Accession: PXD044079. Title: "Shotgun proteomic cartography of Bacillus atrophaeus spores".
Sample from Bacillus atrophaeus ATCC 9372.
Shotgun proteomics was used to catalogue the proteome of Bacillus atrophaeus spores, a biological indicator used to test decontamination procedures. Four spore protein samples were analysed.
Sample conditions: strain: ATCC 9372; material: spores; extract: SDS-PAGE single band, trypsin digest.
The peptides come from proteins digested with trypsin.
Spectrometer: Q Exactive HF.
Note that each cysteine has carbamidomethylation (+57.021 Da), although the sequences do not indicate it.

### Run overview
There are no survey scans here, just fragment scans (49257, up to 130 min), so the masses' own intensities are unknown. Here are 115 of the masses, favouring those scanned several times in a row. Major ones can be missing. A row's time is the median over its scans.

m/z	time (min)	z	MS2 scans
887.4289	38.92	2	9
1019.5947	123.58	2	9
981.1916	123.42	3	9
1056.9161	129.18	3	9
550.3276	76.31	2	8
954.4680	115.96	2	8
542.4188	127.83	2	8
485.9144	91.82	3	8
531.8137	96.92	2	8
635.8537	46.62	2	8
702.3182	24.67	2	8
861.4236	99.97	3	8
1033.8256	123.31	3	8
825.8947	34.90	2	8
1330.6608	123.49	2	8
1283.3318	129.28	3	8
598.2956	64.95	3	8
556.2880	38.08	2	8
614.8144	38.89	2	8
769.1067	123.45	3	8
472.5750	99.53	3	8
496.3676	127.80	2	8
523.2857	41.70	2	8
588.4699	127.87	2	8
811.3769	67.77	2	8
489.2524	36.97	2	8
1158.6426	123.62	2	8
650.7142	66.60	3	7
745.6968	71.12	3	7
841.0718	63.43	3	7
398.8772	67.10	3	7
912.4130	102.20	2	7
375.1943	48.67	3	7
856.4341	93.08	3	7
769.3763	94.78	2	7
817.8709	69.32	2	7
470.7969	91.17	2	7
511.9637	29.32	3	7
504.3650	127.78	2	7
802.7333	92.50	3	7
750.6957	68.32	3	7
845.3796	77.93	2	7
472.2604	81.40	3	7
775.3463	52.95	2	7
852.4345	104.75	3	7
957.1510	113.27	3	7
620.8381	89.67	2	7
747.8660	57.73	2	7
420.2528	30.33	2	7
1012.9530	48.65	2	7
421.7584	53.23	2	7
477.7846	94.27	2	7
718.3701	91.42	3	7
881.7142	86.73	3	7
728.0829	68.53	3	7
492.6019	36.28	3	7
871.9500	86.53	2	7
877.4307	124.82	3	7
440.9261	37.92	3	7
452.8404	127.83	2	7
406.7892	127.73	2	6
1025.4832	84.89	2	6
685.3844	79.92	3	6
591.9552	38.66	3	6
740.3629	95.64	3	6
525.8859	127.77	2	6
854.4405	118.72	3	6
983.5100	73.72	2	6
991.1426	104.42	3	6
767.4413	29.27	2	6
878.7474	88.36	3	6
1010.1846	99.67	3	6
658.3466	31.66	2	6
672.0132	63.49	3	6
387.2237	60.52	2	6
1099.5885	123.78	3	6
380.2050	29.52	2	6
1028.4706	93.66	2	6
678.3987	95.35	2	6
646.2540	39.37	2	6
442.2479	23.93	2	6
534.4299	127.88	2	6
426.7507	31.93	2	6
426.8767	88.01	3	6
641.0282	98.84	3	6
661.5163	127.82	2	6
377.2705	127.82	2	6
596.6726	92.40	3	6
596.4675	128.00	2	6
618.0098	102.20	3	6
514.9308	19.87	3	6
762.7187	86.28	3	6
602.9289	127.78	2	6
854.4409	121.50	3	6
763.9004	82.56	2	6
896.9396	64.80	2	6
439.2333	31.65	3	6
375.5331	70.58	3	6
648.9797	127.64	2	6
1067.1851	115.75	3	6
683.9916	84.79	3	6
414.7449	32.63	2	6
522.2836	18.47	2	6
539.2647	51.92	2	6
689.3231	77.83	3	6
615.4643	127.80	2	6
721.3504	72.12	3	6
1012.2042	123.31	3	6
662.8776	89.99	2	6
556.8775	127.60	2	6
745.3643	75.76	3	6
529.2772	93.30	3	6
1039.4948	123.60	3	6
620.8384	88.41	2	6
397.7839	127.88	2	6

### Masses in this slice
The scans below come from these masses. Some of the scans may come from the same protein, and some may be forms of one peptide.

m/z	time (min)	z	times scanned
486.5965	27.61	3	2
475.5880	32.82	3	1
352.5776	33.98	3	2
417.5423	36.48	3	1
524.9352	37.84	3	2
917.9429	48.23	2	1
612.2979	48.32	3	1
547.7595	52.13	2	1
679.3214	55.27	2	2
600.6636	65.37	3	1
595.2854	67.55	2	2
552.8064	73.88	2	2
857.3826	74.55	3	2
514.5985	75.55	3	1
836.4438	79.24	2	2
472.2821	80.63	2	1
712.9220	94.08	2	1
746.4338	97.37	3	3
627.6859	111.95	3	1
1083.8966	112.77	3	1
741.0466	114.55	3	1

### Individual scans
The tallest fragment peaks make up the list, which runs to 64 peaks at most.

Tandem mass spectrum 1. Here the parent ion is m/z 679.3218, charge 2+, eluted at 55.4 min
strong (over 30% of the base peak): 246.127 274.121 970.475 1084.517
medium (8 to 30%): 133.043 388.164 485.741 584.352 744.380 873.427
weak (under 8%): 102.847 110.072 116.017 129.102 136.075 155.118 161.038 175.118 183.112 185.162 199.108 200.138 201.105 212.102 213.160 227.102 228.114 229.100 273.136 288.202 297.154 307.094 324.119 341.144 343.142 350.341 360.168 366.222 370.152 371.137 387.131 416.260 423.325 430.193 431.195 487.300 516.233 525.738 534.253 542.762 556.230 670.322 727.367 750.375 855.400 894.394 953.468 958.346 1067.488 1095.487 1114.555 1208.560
Peak identities: a1 at 133.043, y1 at 175.118, int PE-CO at 199.108, int NP at 212.102, int PE at 227.102, a2 at 246.127, b2 at 274.121, y2 at 288.202, int PAQ at 297.154, int NPE at 341.144, a3 at 360.168, b3-H2O at 370.152, b3-NH3 at 371.137, int PEC at 387.131, b3 at 388.164, y3 at 416.260, y8^2+ at 485.741, y4 at 487.300, y9-NH3^2+ at 534.253, y9^2+ at 542.762, y5 at 584.352, y6 at 744.380, y7 at 873.427, y8 at 970.475, y9-NH3 at 1067.488, y9 at 1084.517
Leading candidate: CINPECPAQIR
Match confidence: 0.99
Alternatives: -

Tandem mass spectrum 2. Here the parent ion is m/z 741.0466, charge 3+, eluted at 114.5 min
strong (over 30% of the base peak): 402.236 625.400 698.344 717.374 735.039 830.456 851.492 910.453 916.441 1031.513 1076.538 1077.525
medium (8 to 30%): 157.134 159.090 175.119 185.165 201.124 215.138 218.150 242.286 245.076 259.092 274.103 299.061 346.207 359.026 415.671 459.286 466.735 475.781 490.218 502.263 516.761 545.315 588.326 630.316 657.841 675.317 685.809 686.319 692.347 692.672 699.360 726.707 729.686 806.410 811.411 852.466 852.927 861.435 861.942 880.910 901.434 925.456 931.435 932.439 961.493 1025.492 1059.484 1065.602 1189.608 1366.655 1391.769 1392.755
Peak identities: y2-NH3 at 201.124, y2 at 218.150, y3 at 346.207, y4 at 459.286, b8^2+ at 466.735, y5 at 588.326, b11^2+ at 630.316, y6-H2O at 699.360, y6 at 717.374, parent-NH3^3+ at 735.039, y7 at 830.456, b8 at 932.439, y8 at 961.493, b9 at 1031.513, y9-NH3 at 1059.484, y9 at 1076.538, y10 at 1189.608
Leading candidate: KKCGTIDEVIDMIEELQAK isolated at M+1
Match confidence: 0.99
Alternatives: -

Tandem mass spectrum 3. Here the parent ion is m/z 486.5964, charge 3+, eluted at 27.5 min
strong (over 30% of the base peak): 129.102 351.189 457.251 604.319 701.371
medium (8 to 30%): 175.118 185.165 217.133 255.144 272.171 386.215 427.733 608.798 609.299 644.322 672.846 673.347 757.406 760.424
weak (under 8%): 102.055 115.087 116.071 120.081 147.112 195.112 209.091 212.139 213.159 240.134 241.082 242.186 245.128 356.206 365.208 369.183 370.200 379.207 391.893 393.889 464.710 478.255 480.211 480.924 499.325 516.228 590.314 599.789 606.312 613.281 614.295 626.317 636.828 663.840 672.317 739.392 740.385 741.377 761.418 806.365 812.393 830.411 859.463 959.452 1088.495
Peak identities: immonium E at 102.055, immonium F at 120.081, y1 at 175.118, int PF-CO at 217.133, b2 at 242.186, int PF at 245.128, y2-NH3 at 255.144, y2 at 272.171, y6^2+ at 351.189, y3-NH3 at 369.183, b6-H2O^2+ at 370.200, b6^2+ at 379.207, y3 at 386.215, b7^2+ at 427.733, y4 at 457.251, parent-NH3^3+ at 480.924, b4 at 499.325, int KEEE at 516.228, y10-H2O^2+ at 599.789, y5 at 604.319, y10^2+ at 608.798, y10^2+ isotope at 609.299, y11-H2O^2+ at 663.840, y11^2+ at 672.846, y11^2+ isotope at 673.347, y6 at 701.371, b6-H2O at 739.392, b6-NH3 at 740.385, b6 at 757.406, y7 at 830.411, y8 at 959.452, y9 at 1088.495
Leading candidate: LKKEEEPFANPR
Match confidence: 0.99
Alternatives: -

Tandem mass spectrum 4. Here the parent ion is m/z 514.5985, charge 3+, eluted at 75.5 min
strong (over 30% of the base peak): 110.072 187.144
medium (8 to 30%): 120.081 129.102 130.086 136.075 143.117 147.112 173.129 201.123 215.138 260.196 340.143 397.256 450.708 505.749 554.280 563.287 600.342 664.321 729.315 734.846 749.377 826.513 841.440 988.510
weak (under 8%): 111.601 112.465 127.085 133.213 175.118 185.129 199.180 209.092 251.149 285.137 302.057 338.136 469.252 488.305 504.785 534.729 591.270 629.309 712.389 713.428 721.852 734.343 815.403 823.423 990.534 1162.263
Peak identities: immonium H at 110.072, immonium F at 120.081, y1-H2O at 129.102, y1-NH3 at 130.086, y1 at 147.112, int SL-CO at 173.129, int LA at 185.129, a2 at 187.144, int SL at 201.123, b2 at 215.138, int HL at 251.149, y2 at 260.196, int AMH at 340.143, y3 at 397.256, b5 at 554.280, y9^2+ at 563.287, y11^2+ at 664.321, y6 at 712.389, y7-H2O at 823.423, y7 at 841.440, y8 at 988.510
Leading candidate: TLAMHFESLDHLK
Match confidence: 0.99
Alternatives: -

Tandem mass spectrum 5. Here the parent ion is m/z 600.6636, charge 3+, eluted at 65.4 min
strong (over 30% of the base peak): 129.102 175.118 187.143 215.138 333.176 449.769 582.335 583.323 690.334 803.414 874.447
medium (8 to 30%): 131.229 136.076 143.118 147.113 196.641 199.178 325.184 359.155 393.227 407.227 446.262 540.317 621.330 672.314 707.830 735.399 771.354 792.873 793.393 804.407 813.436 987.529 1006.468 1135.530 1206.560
Peak identities: y1-H2O at 129.102, y1 at 147.113, y3 at 333.176, b7^2+ at 407.227, y4 at 446.262, y6-H2O at 672.314, y6 at 690.334, y13-NH3^2+ at 735.399, y7 at 803.414, b7 at 813.436, y8 at 874.447, y9 at 987.529
Leading candidate: KANKEELLAIDEIGEK
Match confidence: 0.90
Alternatives: -

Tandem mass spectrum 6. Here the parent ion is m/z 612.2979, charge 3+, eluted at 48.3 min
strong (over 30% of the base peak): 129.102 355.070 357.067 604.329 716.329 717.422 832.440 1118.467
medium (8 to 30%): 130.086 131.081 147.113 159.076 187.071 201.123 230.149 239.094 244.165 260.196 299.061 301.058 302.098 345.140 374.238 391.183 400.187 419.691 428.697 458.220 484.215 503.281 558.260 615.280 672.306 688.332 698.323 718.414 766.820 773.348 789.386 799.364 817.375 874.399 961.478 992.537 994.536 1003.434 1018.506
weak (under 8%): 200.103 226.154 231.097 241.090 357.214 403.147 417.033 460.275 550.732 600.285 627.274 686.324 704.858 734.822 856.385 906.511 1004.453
Peak identities: y1-H2O at 129.102, y1-NH3 at 130.086, int GT-CO at 131.081, y1 at 147.113, int GT at 159.076, int GE at 187.071, int TE at 231.097, y2 at 260.196, int GED at 302.098, int TEN at 345.140, y3-NH3 at 357.214, y3 at 374.238, b9-H2O^2+ at 400.187, int TGED at 403.147, b10-H2O^2+ at 428.697, int ITEN at 458.220, y4 at 503.281, b12-H2O^2+ at 550.732, b6 at 558.260, y5 at 604.329, b7 at 615.280, a8 at 688.332, b8-H2O at 698.323, b8 at 716.329, a9 at 789.386, b9-H2O at 799.364, b9 at 817.375, y7 at 832.440, b10-H2O at 856.385, b10 at 874.399, y8 at 961.478, b11 at 1003.434, y9 at 1018.506, b12 at 1118.467
Leading candidate: GATRGDGTTGEDITENLK
Match confidence: 0.99
Alternatives: -

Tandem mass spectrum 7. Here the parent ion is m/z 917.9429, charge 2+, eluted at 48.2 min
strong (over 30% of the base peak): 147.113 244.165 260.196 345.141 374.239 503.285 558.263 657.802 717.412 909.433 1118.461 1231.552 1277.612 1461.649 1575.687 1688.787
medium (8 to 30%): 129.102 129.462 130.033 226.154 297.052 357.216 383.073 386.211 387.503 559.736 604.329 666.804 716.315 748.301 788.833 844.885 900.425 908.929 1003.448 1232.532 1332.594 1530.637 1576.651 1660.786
Same neutral mass as scan 6, at another charge and at about the same time. The peaks in common include scan 6's b6, b11, b12, y1, y2, y3, y4 and y5.
Peak identities: y1-H2O at 129.102, y1 at 147.113, y2 at 260.196, int TEN at 345.141, y3-NH3 at 357.216, y3 at 374.239, b4 at 386.211, y4 at 503.285, b6 at 558.263, b12^2+ at 559.736, y5 at 604.329, b14-H2O^2+ at 657.802, b14^2+ at 666.804, y6 at 717.412, b17^2+ at 844.885, parent-H2O^2+ at 908.929, parent-NH3^2+ at 909.433, b11 at 1003.448, b12 at 1118.461, b13 at 1231.552, y12 at 1277.612, b14 at 1332.594, b15 at 1461.649, b16 at 1575.687, b17 at 1688.787
Leading candidate: GATRGDGTTGEDITENLK
Match confidence: 0.99
Alternatives: -

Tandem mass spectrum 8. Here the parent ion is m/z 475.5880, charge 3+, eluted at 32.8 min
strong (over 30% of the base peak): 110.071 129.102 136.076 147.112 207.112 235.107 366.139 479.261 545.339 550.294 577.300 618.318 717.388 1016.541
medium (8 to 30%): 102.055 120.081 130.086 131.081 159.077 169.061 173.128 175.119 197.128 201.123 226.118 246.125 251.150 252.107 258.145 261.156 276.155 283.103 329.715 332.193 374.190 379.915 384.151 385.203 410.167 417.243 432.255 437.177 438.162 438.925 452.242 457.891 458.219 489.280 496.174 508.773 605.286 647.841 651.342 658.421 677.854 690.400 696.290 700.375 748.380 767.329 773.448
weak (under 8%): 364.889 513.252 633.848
Peak identities: immonium E at 102.055, immonium H at 110.071, y1-H2O at 129.102, y1-NH3 at 130.086, a2 at 131.081, y1 at 147.112, b2 at 159.077, y2-H2O at 258.145, y2 at 276.155, y5^2+ at 329.715, y9^3+ at 385.203, y3 at 432.255, int HNED at 496.174, y8^2+ at 508.773, y4 at 545.339, y9^2+ at 577.300, y10^2+ at 633.848, y5 at 658.421, b7 at 767.329, y6 at 773.448, y8 at 1016.541
Leading candidate: ASLHNEDLIREK
Match confidence: 0.99
Alternatives: -

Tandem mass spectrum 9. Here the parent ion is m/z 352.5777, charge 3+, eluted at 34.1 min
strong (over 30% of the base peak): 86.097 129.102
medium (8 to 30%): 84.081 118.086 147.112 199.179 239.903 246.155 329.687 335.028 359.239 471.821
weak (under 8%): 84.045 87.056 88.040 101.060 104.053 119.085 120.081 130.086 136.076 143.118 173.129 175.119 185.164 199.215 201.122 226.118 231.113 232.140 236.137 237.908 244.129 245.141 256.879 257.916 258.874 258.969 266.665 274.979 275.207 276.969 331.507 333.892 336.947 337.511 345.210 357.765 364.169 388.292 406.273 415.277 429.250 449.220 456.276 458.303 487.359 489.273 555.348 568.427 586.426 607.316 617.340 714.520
Peak identities: immonium K-NH3 at 84.081, immonium L/I at 86.097, immonium D at 88.040, y1-H2O at 129.102, y1-NH3 at 130.086, y1 at 147.112, a2 at 199.179, y2 at 275.207, y6^2+ at 357.765, y3 at 388.292, y7-H2O^2+ at 406.273, y7^2+ at 415.277, y8^2+ at 471.821, y4 at 487.359, y5 at 586.426, y6 at 714.520
Leading candidate: ILDKVVIKK
Match confidence: 0.99
Alternatives: -

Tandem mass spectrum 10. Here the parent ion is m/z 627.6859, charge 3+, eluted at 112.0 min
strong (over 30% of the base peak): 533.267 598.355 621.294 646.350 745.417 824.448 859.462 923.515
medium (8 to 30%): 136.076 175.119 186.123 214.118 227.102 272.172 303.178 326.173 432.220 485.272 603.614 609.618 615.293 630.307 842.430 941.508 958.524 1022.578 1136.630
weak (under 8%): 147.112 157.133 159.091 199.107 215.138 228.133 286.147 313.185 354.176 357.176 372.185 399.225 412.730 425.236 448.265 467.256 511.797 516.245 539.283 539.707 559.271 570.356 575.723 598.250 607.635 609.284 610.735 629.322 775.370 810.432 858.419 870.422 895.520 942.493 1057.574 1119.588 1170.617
Peak identities: y1 at 175.119, int VN-CO at 186.123, int PE-CO at 199.107, int VN at 214.118, int LT at 215.138, int PE at 227.102, y2-NH3 at 286.147, y2 at 303.178, int VVN at 313.185, int PEV at 326.173, b4-H2O at 354.176, int AGDI at 357.176, b4 at 372.185, int GDII at 399.225, b8^2+ at 412.730, int PEVV at 425.236, y3 at 432.220, b5-H2O at 467.256, b5 at 485.272, b10^2+ at 511.797, y4-NH3 at 516.245, y4 at 533.267, int PEVVN at 539.283, a6 at 570.356, b6 at 598.355, y5-NH3 at 629.322, y5 at 646.350, y6 at 745.417, b8 at 824.448, y7-NH3 at 842.430, y7 at 859.462, a9 at 895.520, b9 at 923.515, y8-NH3 at 941.508, y8 at 958.524, b10 at 1022.578, b11 at 1136.630
Leading candidate: KAGDIIPEVVNVLTEQR
Match confidence: 0.99
Alternatives: -

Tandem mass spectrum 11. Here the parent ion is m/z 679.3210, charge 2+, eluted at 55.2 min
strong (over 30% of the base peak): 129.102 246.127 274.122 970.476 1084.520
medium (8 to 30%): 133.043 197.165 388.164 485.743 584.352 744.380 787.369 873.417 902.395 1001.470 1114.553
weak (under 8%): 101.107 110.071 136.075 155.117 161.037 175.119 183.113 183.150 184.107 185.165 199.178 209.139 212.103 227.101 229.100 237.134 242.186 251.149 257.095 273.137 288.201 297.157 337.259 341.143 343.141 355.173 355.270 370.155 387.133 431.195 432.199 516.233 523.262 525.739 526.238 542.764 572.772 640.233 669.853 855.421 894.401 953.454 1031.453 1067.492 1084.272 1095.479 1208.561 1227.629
Same precursor as scan 1 and at about the same time. Recurring here: that scan's y2, y5, y6, y7, y8, y8^2+, y9 and y9^2+.
Peak identities: a1 at 133.043, y1 at 175.119, int NP-CO at 184.107, int NP at 212.103, int PE at 227.101, a2 at 246.127, b2 at 274.122, y2 at 288.201, int PAQ at 297.157, int NPE at 341.143, b3-H2O at 370.155, int PEC at 387.133, b3 at 388.164, y8^2+ at 485.743, y9^2+ at 542.764, y5 at 584.352, y6 at 744.380, y7-H2O at 855.421, y7 at 873.417, y8-NH3 at 953.454, y8 at 970.476, y9-NH3 at 1067.492, y9 at 1084.520
Leading candidate: CINPECPAQIR
Match confidence: 0.99
Alternatives: -
Likely also present: KIIVDTYGGYAR, charge 2, m/z 678.37; its peaks: b2 at 242.186, b3 at 355.270, y5 at 523.262, y7 at 787.369, y8 at 902.395, y9 at 1001.470, y10 at 1114.553, y11 at 1227.629

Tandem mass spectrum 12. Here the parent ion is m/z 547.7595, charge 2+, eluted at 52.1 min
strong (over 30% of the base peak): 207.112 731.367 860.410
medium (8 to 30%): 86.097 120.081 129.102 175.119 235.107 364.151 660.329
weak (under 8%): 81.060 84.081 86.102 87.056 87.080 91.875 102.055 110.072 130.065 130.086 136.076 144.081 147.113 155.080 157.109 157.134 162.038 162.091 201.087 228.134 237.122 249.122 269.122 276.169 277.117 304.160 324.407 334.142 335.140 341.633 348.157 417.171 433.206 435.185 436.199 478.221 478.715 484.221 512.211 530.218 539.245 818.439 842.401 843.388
Peak identities: immonium L/I at 86.097, immonium N at 87.056, immonium E at 102.055, immonium F at 120.081, y1-H2O at 157.109, y1 at 175.119, int EA at 201.087, a2 at 207.112, int LN at 228.134, b2 at 235.107, int FE-CO at 249.122, int FE at 277.117, y2 at 304.160, int FEA at 348.157, b3 at 364.151, b4-H2O at 417.171, y3 at 433.206, b4 at 435.185, y4-NH3 at 530.218, parent-NH3^2+ at 539.245, y5 at 660.329, y6 at 731.367, y7-H2O at 842.401, y7-NH3 at 843.388, y7 at 860.410
Leading candidate: SFEALNEER
Match confidence: 0.99
Alternatives: -

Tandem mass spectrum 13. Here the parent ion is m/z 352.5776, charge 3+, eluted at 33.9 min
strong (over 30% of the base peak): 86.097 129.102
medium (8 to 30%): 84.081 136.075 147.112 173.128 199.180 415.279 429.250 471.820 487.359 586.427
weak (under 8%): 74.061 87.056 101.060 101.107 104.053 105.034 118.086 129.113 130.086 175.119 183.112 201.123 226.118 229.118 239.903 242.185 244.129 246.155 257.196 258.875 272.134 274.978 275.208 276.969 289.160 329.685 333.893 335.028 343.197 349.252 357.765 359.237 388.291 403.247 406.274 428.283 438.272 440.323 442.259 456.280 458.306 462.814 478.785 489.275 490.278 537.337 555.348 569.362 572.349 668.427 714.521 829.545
The same precursor as scan 9 and at about the same time. The peaks in common include scan 9's y2, y3, y4, y5, y6, y6^2+, y7^2+ and y8^2+.
Peak identities: y1^2+ at 74.061, immonium K-NH3 at 84.081, immonium L/I at 86.097, immonium K at 101.107, y1-H2O at 129.102, y1-NH3 at 130.086, y1 at 147.112, a2 at 199.180, int LD-CO at 201.123, int LD at 229.118, int IK at 242.185, int DK at 244.129, y2-H2O at 257.196, y2 at 275.208, int DKV at 343.197, y6-NH3^2+ at 349.252, y6^2+ at 357.765, y3 at 388.291, y7-H2O^2+ at 406.274, y7^2+ at 415.279, int KVVI at 440.323, int LDKV at 456.280, y8-H2O^2+ at 462.814, y8^2+ at 471.820, y4 at 487.359, b5 at 569.362, y5 at 586.427, b6 at 668.427, y6 at 714.521, y7 at 829.545
Leading candidate: ILDKVVIKK
Match confidence: 0.99
Alternatives: -

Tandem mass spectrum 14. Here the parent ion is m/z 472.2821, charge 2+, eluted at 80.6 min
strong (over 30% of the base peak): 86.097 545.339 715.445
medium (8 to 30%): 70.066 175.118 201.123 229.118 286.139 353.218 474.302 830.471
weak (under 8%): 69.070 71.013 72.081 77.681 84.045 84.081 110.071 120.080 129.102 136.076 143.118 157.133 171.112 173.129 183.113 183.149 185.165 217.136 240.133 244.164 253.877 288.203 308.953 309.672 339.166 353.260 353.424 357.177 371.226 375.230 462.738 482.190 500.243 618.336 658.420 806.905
Peak identities: immonium V at 72.081, immonium L/I at 86.097, int GL-CO at 143.118, int GL at 171.112, y1 at 175.118, a2 at 201.123, b2 at 229.118, b3 at 286.139, y2 at 288.203, int DGLA at 357.177, int LAVS at 371.226, y3 at 375.230, y4 at 474.302, y5 at 545.339, y6 at 658.420, y7 at 715.445, y8 at 830.471
Leading candidate: IDGLAVSLR
Match confidence: 0.99
Alternatives: -

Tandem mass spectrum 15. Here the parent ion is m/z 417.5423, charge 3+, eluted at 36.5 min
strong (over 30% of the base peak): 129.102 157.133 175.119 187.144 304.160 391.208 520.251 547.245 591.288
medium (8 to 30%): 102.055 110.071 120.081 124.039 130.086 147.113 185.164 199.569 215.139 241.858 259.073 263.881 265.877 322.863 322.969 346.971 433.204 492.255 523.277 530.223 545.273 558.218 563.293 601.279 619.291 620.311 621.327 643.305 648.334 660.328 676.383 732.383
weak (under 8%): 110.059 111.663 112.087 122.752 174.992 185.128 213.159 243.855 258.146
Relative to scan 12, the neutral mass is about 156.10 Da heavier. The peaks in common include scan 12's y1, y2, y3 and y5. Shifted by that mass: that scan's b2 to 391.208 (b3 here), b3 to 520.251 (b4 here), b4 to 591.288 (b5 here).
Peak identities: immonium E at 102.055, immonium R-NH3 at 112.087, immonium F at 120.081, int AL-CO at 157.133, y1 at 175.119, int AL at 185.128, y2 at 304.160, b3 at 391.208, y3 at 433.204, a4 at 492.255, b4 at 520.251, y4-NH3 at 530.223, y4 at 547.245, a5 at 563.293, b5 at 591.288, y5-NH3 at 643.305, y5 at 660.328
Leading candidate: RSFEALNEER
Match confidence: 0.99
Alternatives: -

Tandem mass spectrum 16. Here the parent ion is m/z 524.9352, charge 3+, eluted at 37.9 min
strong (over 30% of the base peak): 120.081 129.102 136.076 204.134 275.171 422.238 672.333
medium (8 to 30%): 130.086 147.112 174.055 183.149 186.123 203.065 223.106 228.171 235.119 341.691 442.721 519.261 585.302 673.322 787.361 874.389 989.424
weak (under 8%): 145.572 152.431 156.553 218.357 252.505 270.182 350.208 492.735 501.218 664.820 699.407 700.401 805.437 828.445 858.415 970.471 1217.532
Peak identities: immonium F at 120.081, y1-H2O at 129.102, y1-NH3 at 130.086, immonium Y at 136.076, y1 at 147.112, y2-H2O at 186.123, int DS at 203.065, y2 at 204.134, b2 at 228.171, y3 at 275.171, b6-NH3^2+ at 341.691, b6^2+ at 350.208, y4 at 422.238, b8-NH3^2+ at 442.721, parent-NH3^3+ at 519.261, y5 at 585.302, y6 at 672.333, y12^2+ at 673.322, b6 at 699.407, y7 at 787.361, y8 at 874.389, b9-H2O at 970.471, y9 at 989.424, y11 at 1217.532
Leading candidate: KVKVEDSDSYFAGK
Match confidence: 0.99
Alternatives: -

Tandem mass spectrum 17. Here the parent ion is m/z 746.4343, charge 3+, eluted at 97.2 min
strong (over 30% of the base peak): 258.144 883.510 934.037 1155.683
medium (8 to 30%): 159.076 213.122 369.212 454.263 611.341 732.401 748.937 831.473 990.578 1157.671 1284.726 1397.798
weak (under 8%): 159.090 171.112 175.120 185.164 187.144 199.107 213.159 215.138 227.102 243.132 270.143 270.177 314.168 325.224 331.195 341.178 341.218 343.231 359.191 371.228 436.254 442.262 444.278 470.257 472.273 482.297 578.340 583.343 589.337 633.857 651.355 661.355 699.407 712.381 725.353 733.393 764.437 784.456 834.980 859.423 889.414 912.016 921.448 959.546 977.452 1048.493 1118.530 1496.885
Peak identities: b2 at 159.076, int AV at 171.112, y1 at 175.120, int VI-CO at 185.164, int IT-CO at 187.144, int TP at 199.107, int VI at 213.159, int IT at 215.138, int EP at 227.102, int LE at 243.132, b3 at 258.144, int PTA at 270.143, int PVK at 325.224, a4 at 343.231, int GTTV at 359.191, int PTAV at 369.212, b4 at 371.228, a5 at 444.278, b5-H2O at 454.263, b5 at 472.273, int PTAVL at 482.297, y11^2+ at 578.340, int PTAVLE at 611.341, y12-H2O^2+ at 633.857, y6 at 661.355, y13^2+ at 699.407, y7 at 732.401, y14^2+ at 748.937, y15^2+ at 784.456, y8 at 831.473, y16^2+ at 834.980, y17^2+ at 883.510, y18^2+ at 934.037, y9 at 959.546, y19^2+ at 990.578, y11 at 1155.683, y12 at 1284.726, y13 at 1397.798, y14 at 1496.885
Leading candidate: TGVITPTAVLEPVKVAGTTVQR
Match confidence: 0.99
Alternatives: -

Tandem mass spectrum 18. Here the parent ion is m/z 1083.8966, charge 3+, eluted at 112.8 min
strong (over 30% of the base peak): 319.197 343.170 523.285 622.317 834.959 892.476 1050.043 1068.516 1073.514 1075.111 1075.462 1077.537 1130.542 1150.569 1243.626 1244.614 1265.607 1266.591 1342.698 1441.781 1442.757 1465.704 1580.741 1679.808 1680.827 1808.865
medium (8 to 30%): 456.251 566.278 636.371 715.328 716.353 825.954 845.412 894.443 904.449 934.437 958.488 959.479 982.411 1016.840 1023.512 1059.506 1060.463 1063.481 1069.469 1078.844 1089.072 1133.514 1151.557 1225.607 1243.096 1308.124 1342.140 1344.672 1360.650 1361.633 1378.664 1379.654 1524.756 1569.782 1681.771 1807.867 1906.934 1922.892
Peak identities: y3 at 319.197, b3 at 343.170, b4 at 456.251, y5 at 523.285, b11^2+ at 622.317, y6 at 636.371, b15-H2O^2+ at 825.954, b15^2+ at 834.959, b7 at 845.412, b16^2+ at 892.476, y8 at 894.443, y16^2+ at 904.449, b8 at 958.488, b19^2+ at 1050.043, b9 at 1073.514, parent-H2O^3+ at 1077.537, b10 at 1130.542, y10 at 1150.569, b11-H2O at 1225.607, b11 at 1243.626, y11 at 1265.607, b12 at 1342.698, y12-H2O at 1360.650, y12-NH3 at 1361.633, y12 at 1378.664, b13 at 1441.781, y13 at 1465.704, y14 at 1580.741, y15 at 1679.808
Leading candidate: RADLPYEIDGIVVKVDSLDQQEELGFTAK isolated at M+1
Match confidence: 0.99
Alternatives: -

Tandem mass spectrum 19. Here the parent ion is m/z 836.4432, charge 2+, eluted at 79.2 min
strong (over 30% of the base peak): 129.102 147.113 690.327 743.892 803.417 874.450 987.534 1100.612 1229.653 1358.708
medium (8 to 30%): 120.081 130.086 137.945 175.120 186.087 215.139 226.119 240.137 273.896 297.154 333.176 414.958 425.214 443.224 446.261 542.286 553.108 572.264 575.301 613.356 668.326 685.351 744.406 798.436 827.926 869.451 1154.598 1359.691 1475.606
Relative to scan 5, this peptide measures about 128.10 Da lighter. Shared peaks include that scan's y1, y3, y4, y6, y7, y8 and y9. Shifted by that mass: scan 5's b7 to 685.351 (b6 here).
Peak identities: y1-H2O at 129.102, y1-NH3 at 130.086, y1 at 147.113, b2 at 186.087, b3-NH3 at 297.154, y3 at 333.176, b4-H2O at 425.214, b4 at 443.224, y4 at 446.261, b5 at 572.264, y5 at 575.301, b6-NH3 at 668.326, b6 at 685.351, y6 at 690.327, y13^2+ at 743.892, b7 at 798.436, y7 at 803.417, parent-NH3^2+ at 827.926, y8 at 874.450, y9 at 987.534, y10 at 1100.612, y11 at 1229.653, y12 at 1358.708
Leading candidate: ANKEELLAIDEIGEK
Match confidence: 0.99
Alternatives: -

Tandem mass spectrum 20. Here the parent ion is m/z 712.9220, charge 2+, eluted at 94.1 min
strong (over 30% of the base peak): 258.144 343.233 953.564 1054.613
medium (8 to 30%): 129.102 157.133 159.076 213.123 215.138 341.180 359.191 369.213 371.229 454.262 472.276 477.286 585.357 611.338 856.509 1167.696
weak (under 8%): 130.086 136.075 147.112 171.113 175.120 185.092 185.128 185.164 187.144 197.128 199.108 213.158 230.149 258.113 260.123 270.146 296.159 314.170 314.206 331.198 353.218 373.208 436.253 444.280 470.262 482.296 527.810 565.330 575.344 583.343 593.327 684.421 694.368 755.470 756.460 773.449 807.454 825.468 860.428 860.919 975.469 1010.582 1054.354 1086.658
Compared with scan 17, this peptide measures about 812.45 Da lighter. Shared peaks include scan 17's b2, b3, b4 and b5. Shifted by that mass, divided by the ion's charge: that scan's y11 to 343.233 (y3 here), y13 to 585.357 (y5 here), y14 to 684.421 (y6 here), y17^2+ to 477.286 (y9^2+ here), y18^2+ to 527.810 (y10^2+ here).
Peak identities: y1-H2O at 129.102, y1-NH3 at 130.086, y1 at 147.112, b2 at 159.076, int AV at 171.113, int VI-CO at 185.164, int IT-CO at 187.144, int PV at 197.128, int TP at 199.108, int VI at 213.158, int IT at 215.138, a3 at 230.149, b3 at 258.144, int PTA at 270.146, int VIT at 314.206, y3 at 343.233, b4-H2O at 353.218, int PTAV at 369.213, b4 at 371.229, a5 at 444.280, b5-H2O at 454.262, b5 at 472.276, y9^2+ at 477.286, int PTAVL at 482.296, y10^2+ at 527.810, y11-H2O^2+ at 575.344, y5 at 585.357, int PTAVLE at 611.338, y6 at 684.421, y7 at 755.470, y8 at 856.509, b10 at 953.564, y10 at 1054.613, y11 at 1167.696
Leading candidate: TGVITPTAVLEPVK
Match confidence: 0.99
Alternatives: -

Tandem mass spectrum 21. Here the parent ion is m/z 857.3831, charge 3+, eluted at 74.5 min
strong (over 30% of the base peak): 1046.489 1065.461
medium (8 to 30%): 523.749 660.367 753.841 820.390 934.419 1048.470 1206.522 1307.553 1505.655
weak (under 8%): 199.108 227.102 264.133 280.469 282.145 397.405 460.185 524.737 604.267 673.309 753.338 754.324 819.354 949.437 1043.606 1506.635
Peak identities: int PT at 199.108, int PE at 227.102, int PTTC at 460.185, y9^2+ at 523.749, y6 at 660.367, b6 at 673.309, y13^2+ at 753.338, y13^2+ isotope at 753.841, b7 at 820.390, b8 at 934.419, y8 at 949.437, y9 at 1046.489, b9 at 1065.461, y10 at 1206.522, y11 at 1307.553, y13 at 1505.655, b13-H2O at 1506.635
Leading candidate: TGQEKEFNMPTTCPECGSELVR
Match confidence: 0.90
Alternatives: -

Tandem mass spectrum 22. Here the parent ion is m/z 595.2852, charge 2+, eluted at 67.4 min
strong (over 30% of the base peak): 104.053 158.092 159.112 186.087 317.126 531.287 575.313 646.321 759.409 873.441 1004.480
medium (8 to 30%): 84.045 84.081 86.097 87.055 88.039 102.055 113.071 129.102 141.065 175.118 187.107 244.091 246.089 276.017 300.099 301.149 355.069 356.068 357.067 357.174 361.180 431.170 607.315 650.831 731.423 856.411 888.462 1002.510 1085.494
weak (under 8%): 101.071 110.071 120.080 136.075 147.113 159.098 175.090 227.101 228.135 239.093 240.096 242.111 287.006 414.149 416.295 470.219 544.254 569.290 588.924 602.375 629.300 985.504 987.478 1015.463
Peak identities: immonium E-H2O at 84.045, immonium L/I at 86.097, a1 at 87.055, immonium D at 88.039, immonium E at 102.055, immonium M at 104.053, a2 at 158.092, a2 isotope at 159.098, y1 at 175.118, b2 at 186.087, int NI at 228.135, int MN at 246.089, b3-NH3 at 300.099, b3 at 317.126, int GLGE at 357.174, y3 at 361.180, b4 at 431.170, y5 at 531.287, b5 at 544.254, y6 at 646.321, y8-NH3 at 856.411, y8 at 873.441, y9 at 1004.480
Leading candidate: NAMNIDGLGER
Match confidence: 0.99
Alternatives: -

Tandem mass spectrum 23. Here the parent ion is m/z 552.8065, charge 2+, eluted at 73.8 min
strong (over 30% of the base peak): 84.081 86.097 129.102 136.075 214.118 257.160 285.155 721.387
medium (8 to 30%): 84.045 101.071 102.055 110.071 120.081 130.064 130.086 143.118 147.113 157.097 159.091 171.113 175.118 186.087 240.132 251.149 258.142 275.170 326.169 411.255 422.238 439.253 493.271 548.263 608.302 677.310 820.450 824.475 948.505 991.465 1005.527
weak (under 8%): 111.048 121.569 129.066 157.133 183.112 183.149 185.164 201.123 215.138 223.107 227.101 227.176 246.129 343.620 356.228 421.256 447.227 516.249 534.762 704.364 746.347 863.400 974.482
Peak identities: immonium Q-NH3 at 84.045, immonium K-NH3 at 84.081, immonium L/I at 86.097, immonium Q at 101.071, immonium F at 120.081, int GA at 129.066, a2 at 129.102, y1-NH3 at 130.086, int AV-CO at 143.118, y1 at 147.113, b2 at 157.097, int AV at 171.113, int GGA at 186.087, b3 at 214.118, y2-H2O at 257.160, y2-NH3 at 258.142, y2 at 275.170, b4 at 285.155, y3 at 422.238, y4 at 493.271, y5 at 608.302, y6-NH3 at 704.364, y6 at 721.387, y7 at 820.450, y9 at 948.505, y10 at 1005.527
Leading candidate: VGGAVIDAFQK
Match confidence: 0.99
Alternatives: -

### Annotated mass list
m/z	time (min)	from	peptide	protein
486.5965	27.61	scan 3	LKKEEEPFANPR	ligA
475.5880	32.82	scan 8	ASLHNEDLIREK	ligA
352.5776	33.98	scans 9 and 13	ILDKVVIKK	ligA
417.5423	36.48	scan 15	RSFEALNEER	ligA
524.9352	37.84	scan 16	KVKVEDSDSYFAGK	ligA
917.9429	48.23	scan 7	GATRGDGTTGEDITENLK	ligA
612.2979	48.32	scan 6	GATRGDGTTGEDITENLK	ligA
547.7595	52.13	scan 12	SFEALNEER	ligA
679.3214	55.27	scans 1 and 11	CINPECPAQIR	ligA
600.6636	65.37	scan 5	KANKEELLAIDEIGEK	ligA
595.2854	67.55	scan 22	NAMNIDGLGER	ligA
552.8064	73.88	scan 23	VGGAVIDAFQK	ligA
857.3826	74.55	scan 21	TGQEKEFNMPTTCPECGSELVR	ligA
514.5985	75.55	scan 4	TLAMHFESLDHLK	ligA
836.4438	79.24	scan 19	ANKEELLAIDEIGEK	ligA
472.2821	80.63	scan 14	IDGLAVSLR	ligA
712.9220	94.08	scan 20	TGVITPTAVLEPVK	ligA
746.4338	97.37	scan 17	TGVITPTAVLEPVKVAGTTVQR	ligA
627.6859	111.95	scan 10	KAGDIIPEVVNVLTEQR	ligA
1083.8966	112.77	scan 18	RADLPYEIDGIVVKVDSLDQQEELGFTAK isolated at M+1	ligA
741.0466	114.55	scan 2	KKCGTIDEVIDMIEELQAK isolated at M+1	ligA

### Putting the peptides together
- Scans 1, 2, 3, 4, 5, 6, 7, 8, 9, 10, 11, 12, 13, 14, 15, 16, 17, 18, 19, 20, 21, 22 and 23: 20 peptides of DNA ligase (ligA, A0ABN3Z7M8). These scans cover residues 64-74, 116-124, 133-150, 176-197, 254-301, 330-363, 367-413, 422-432, 442-452, 522-550 and 585-598 of its 668 residues.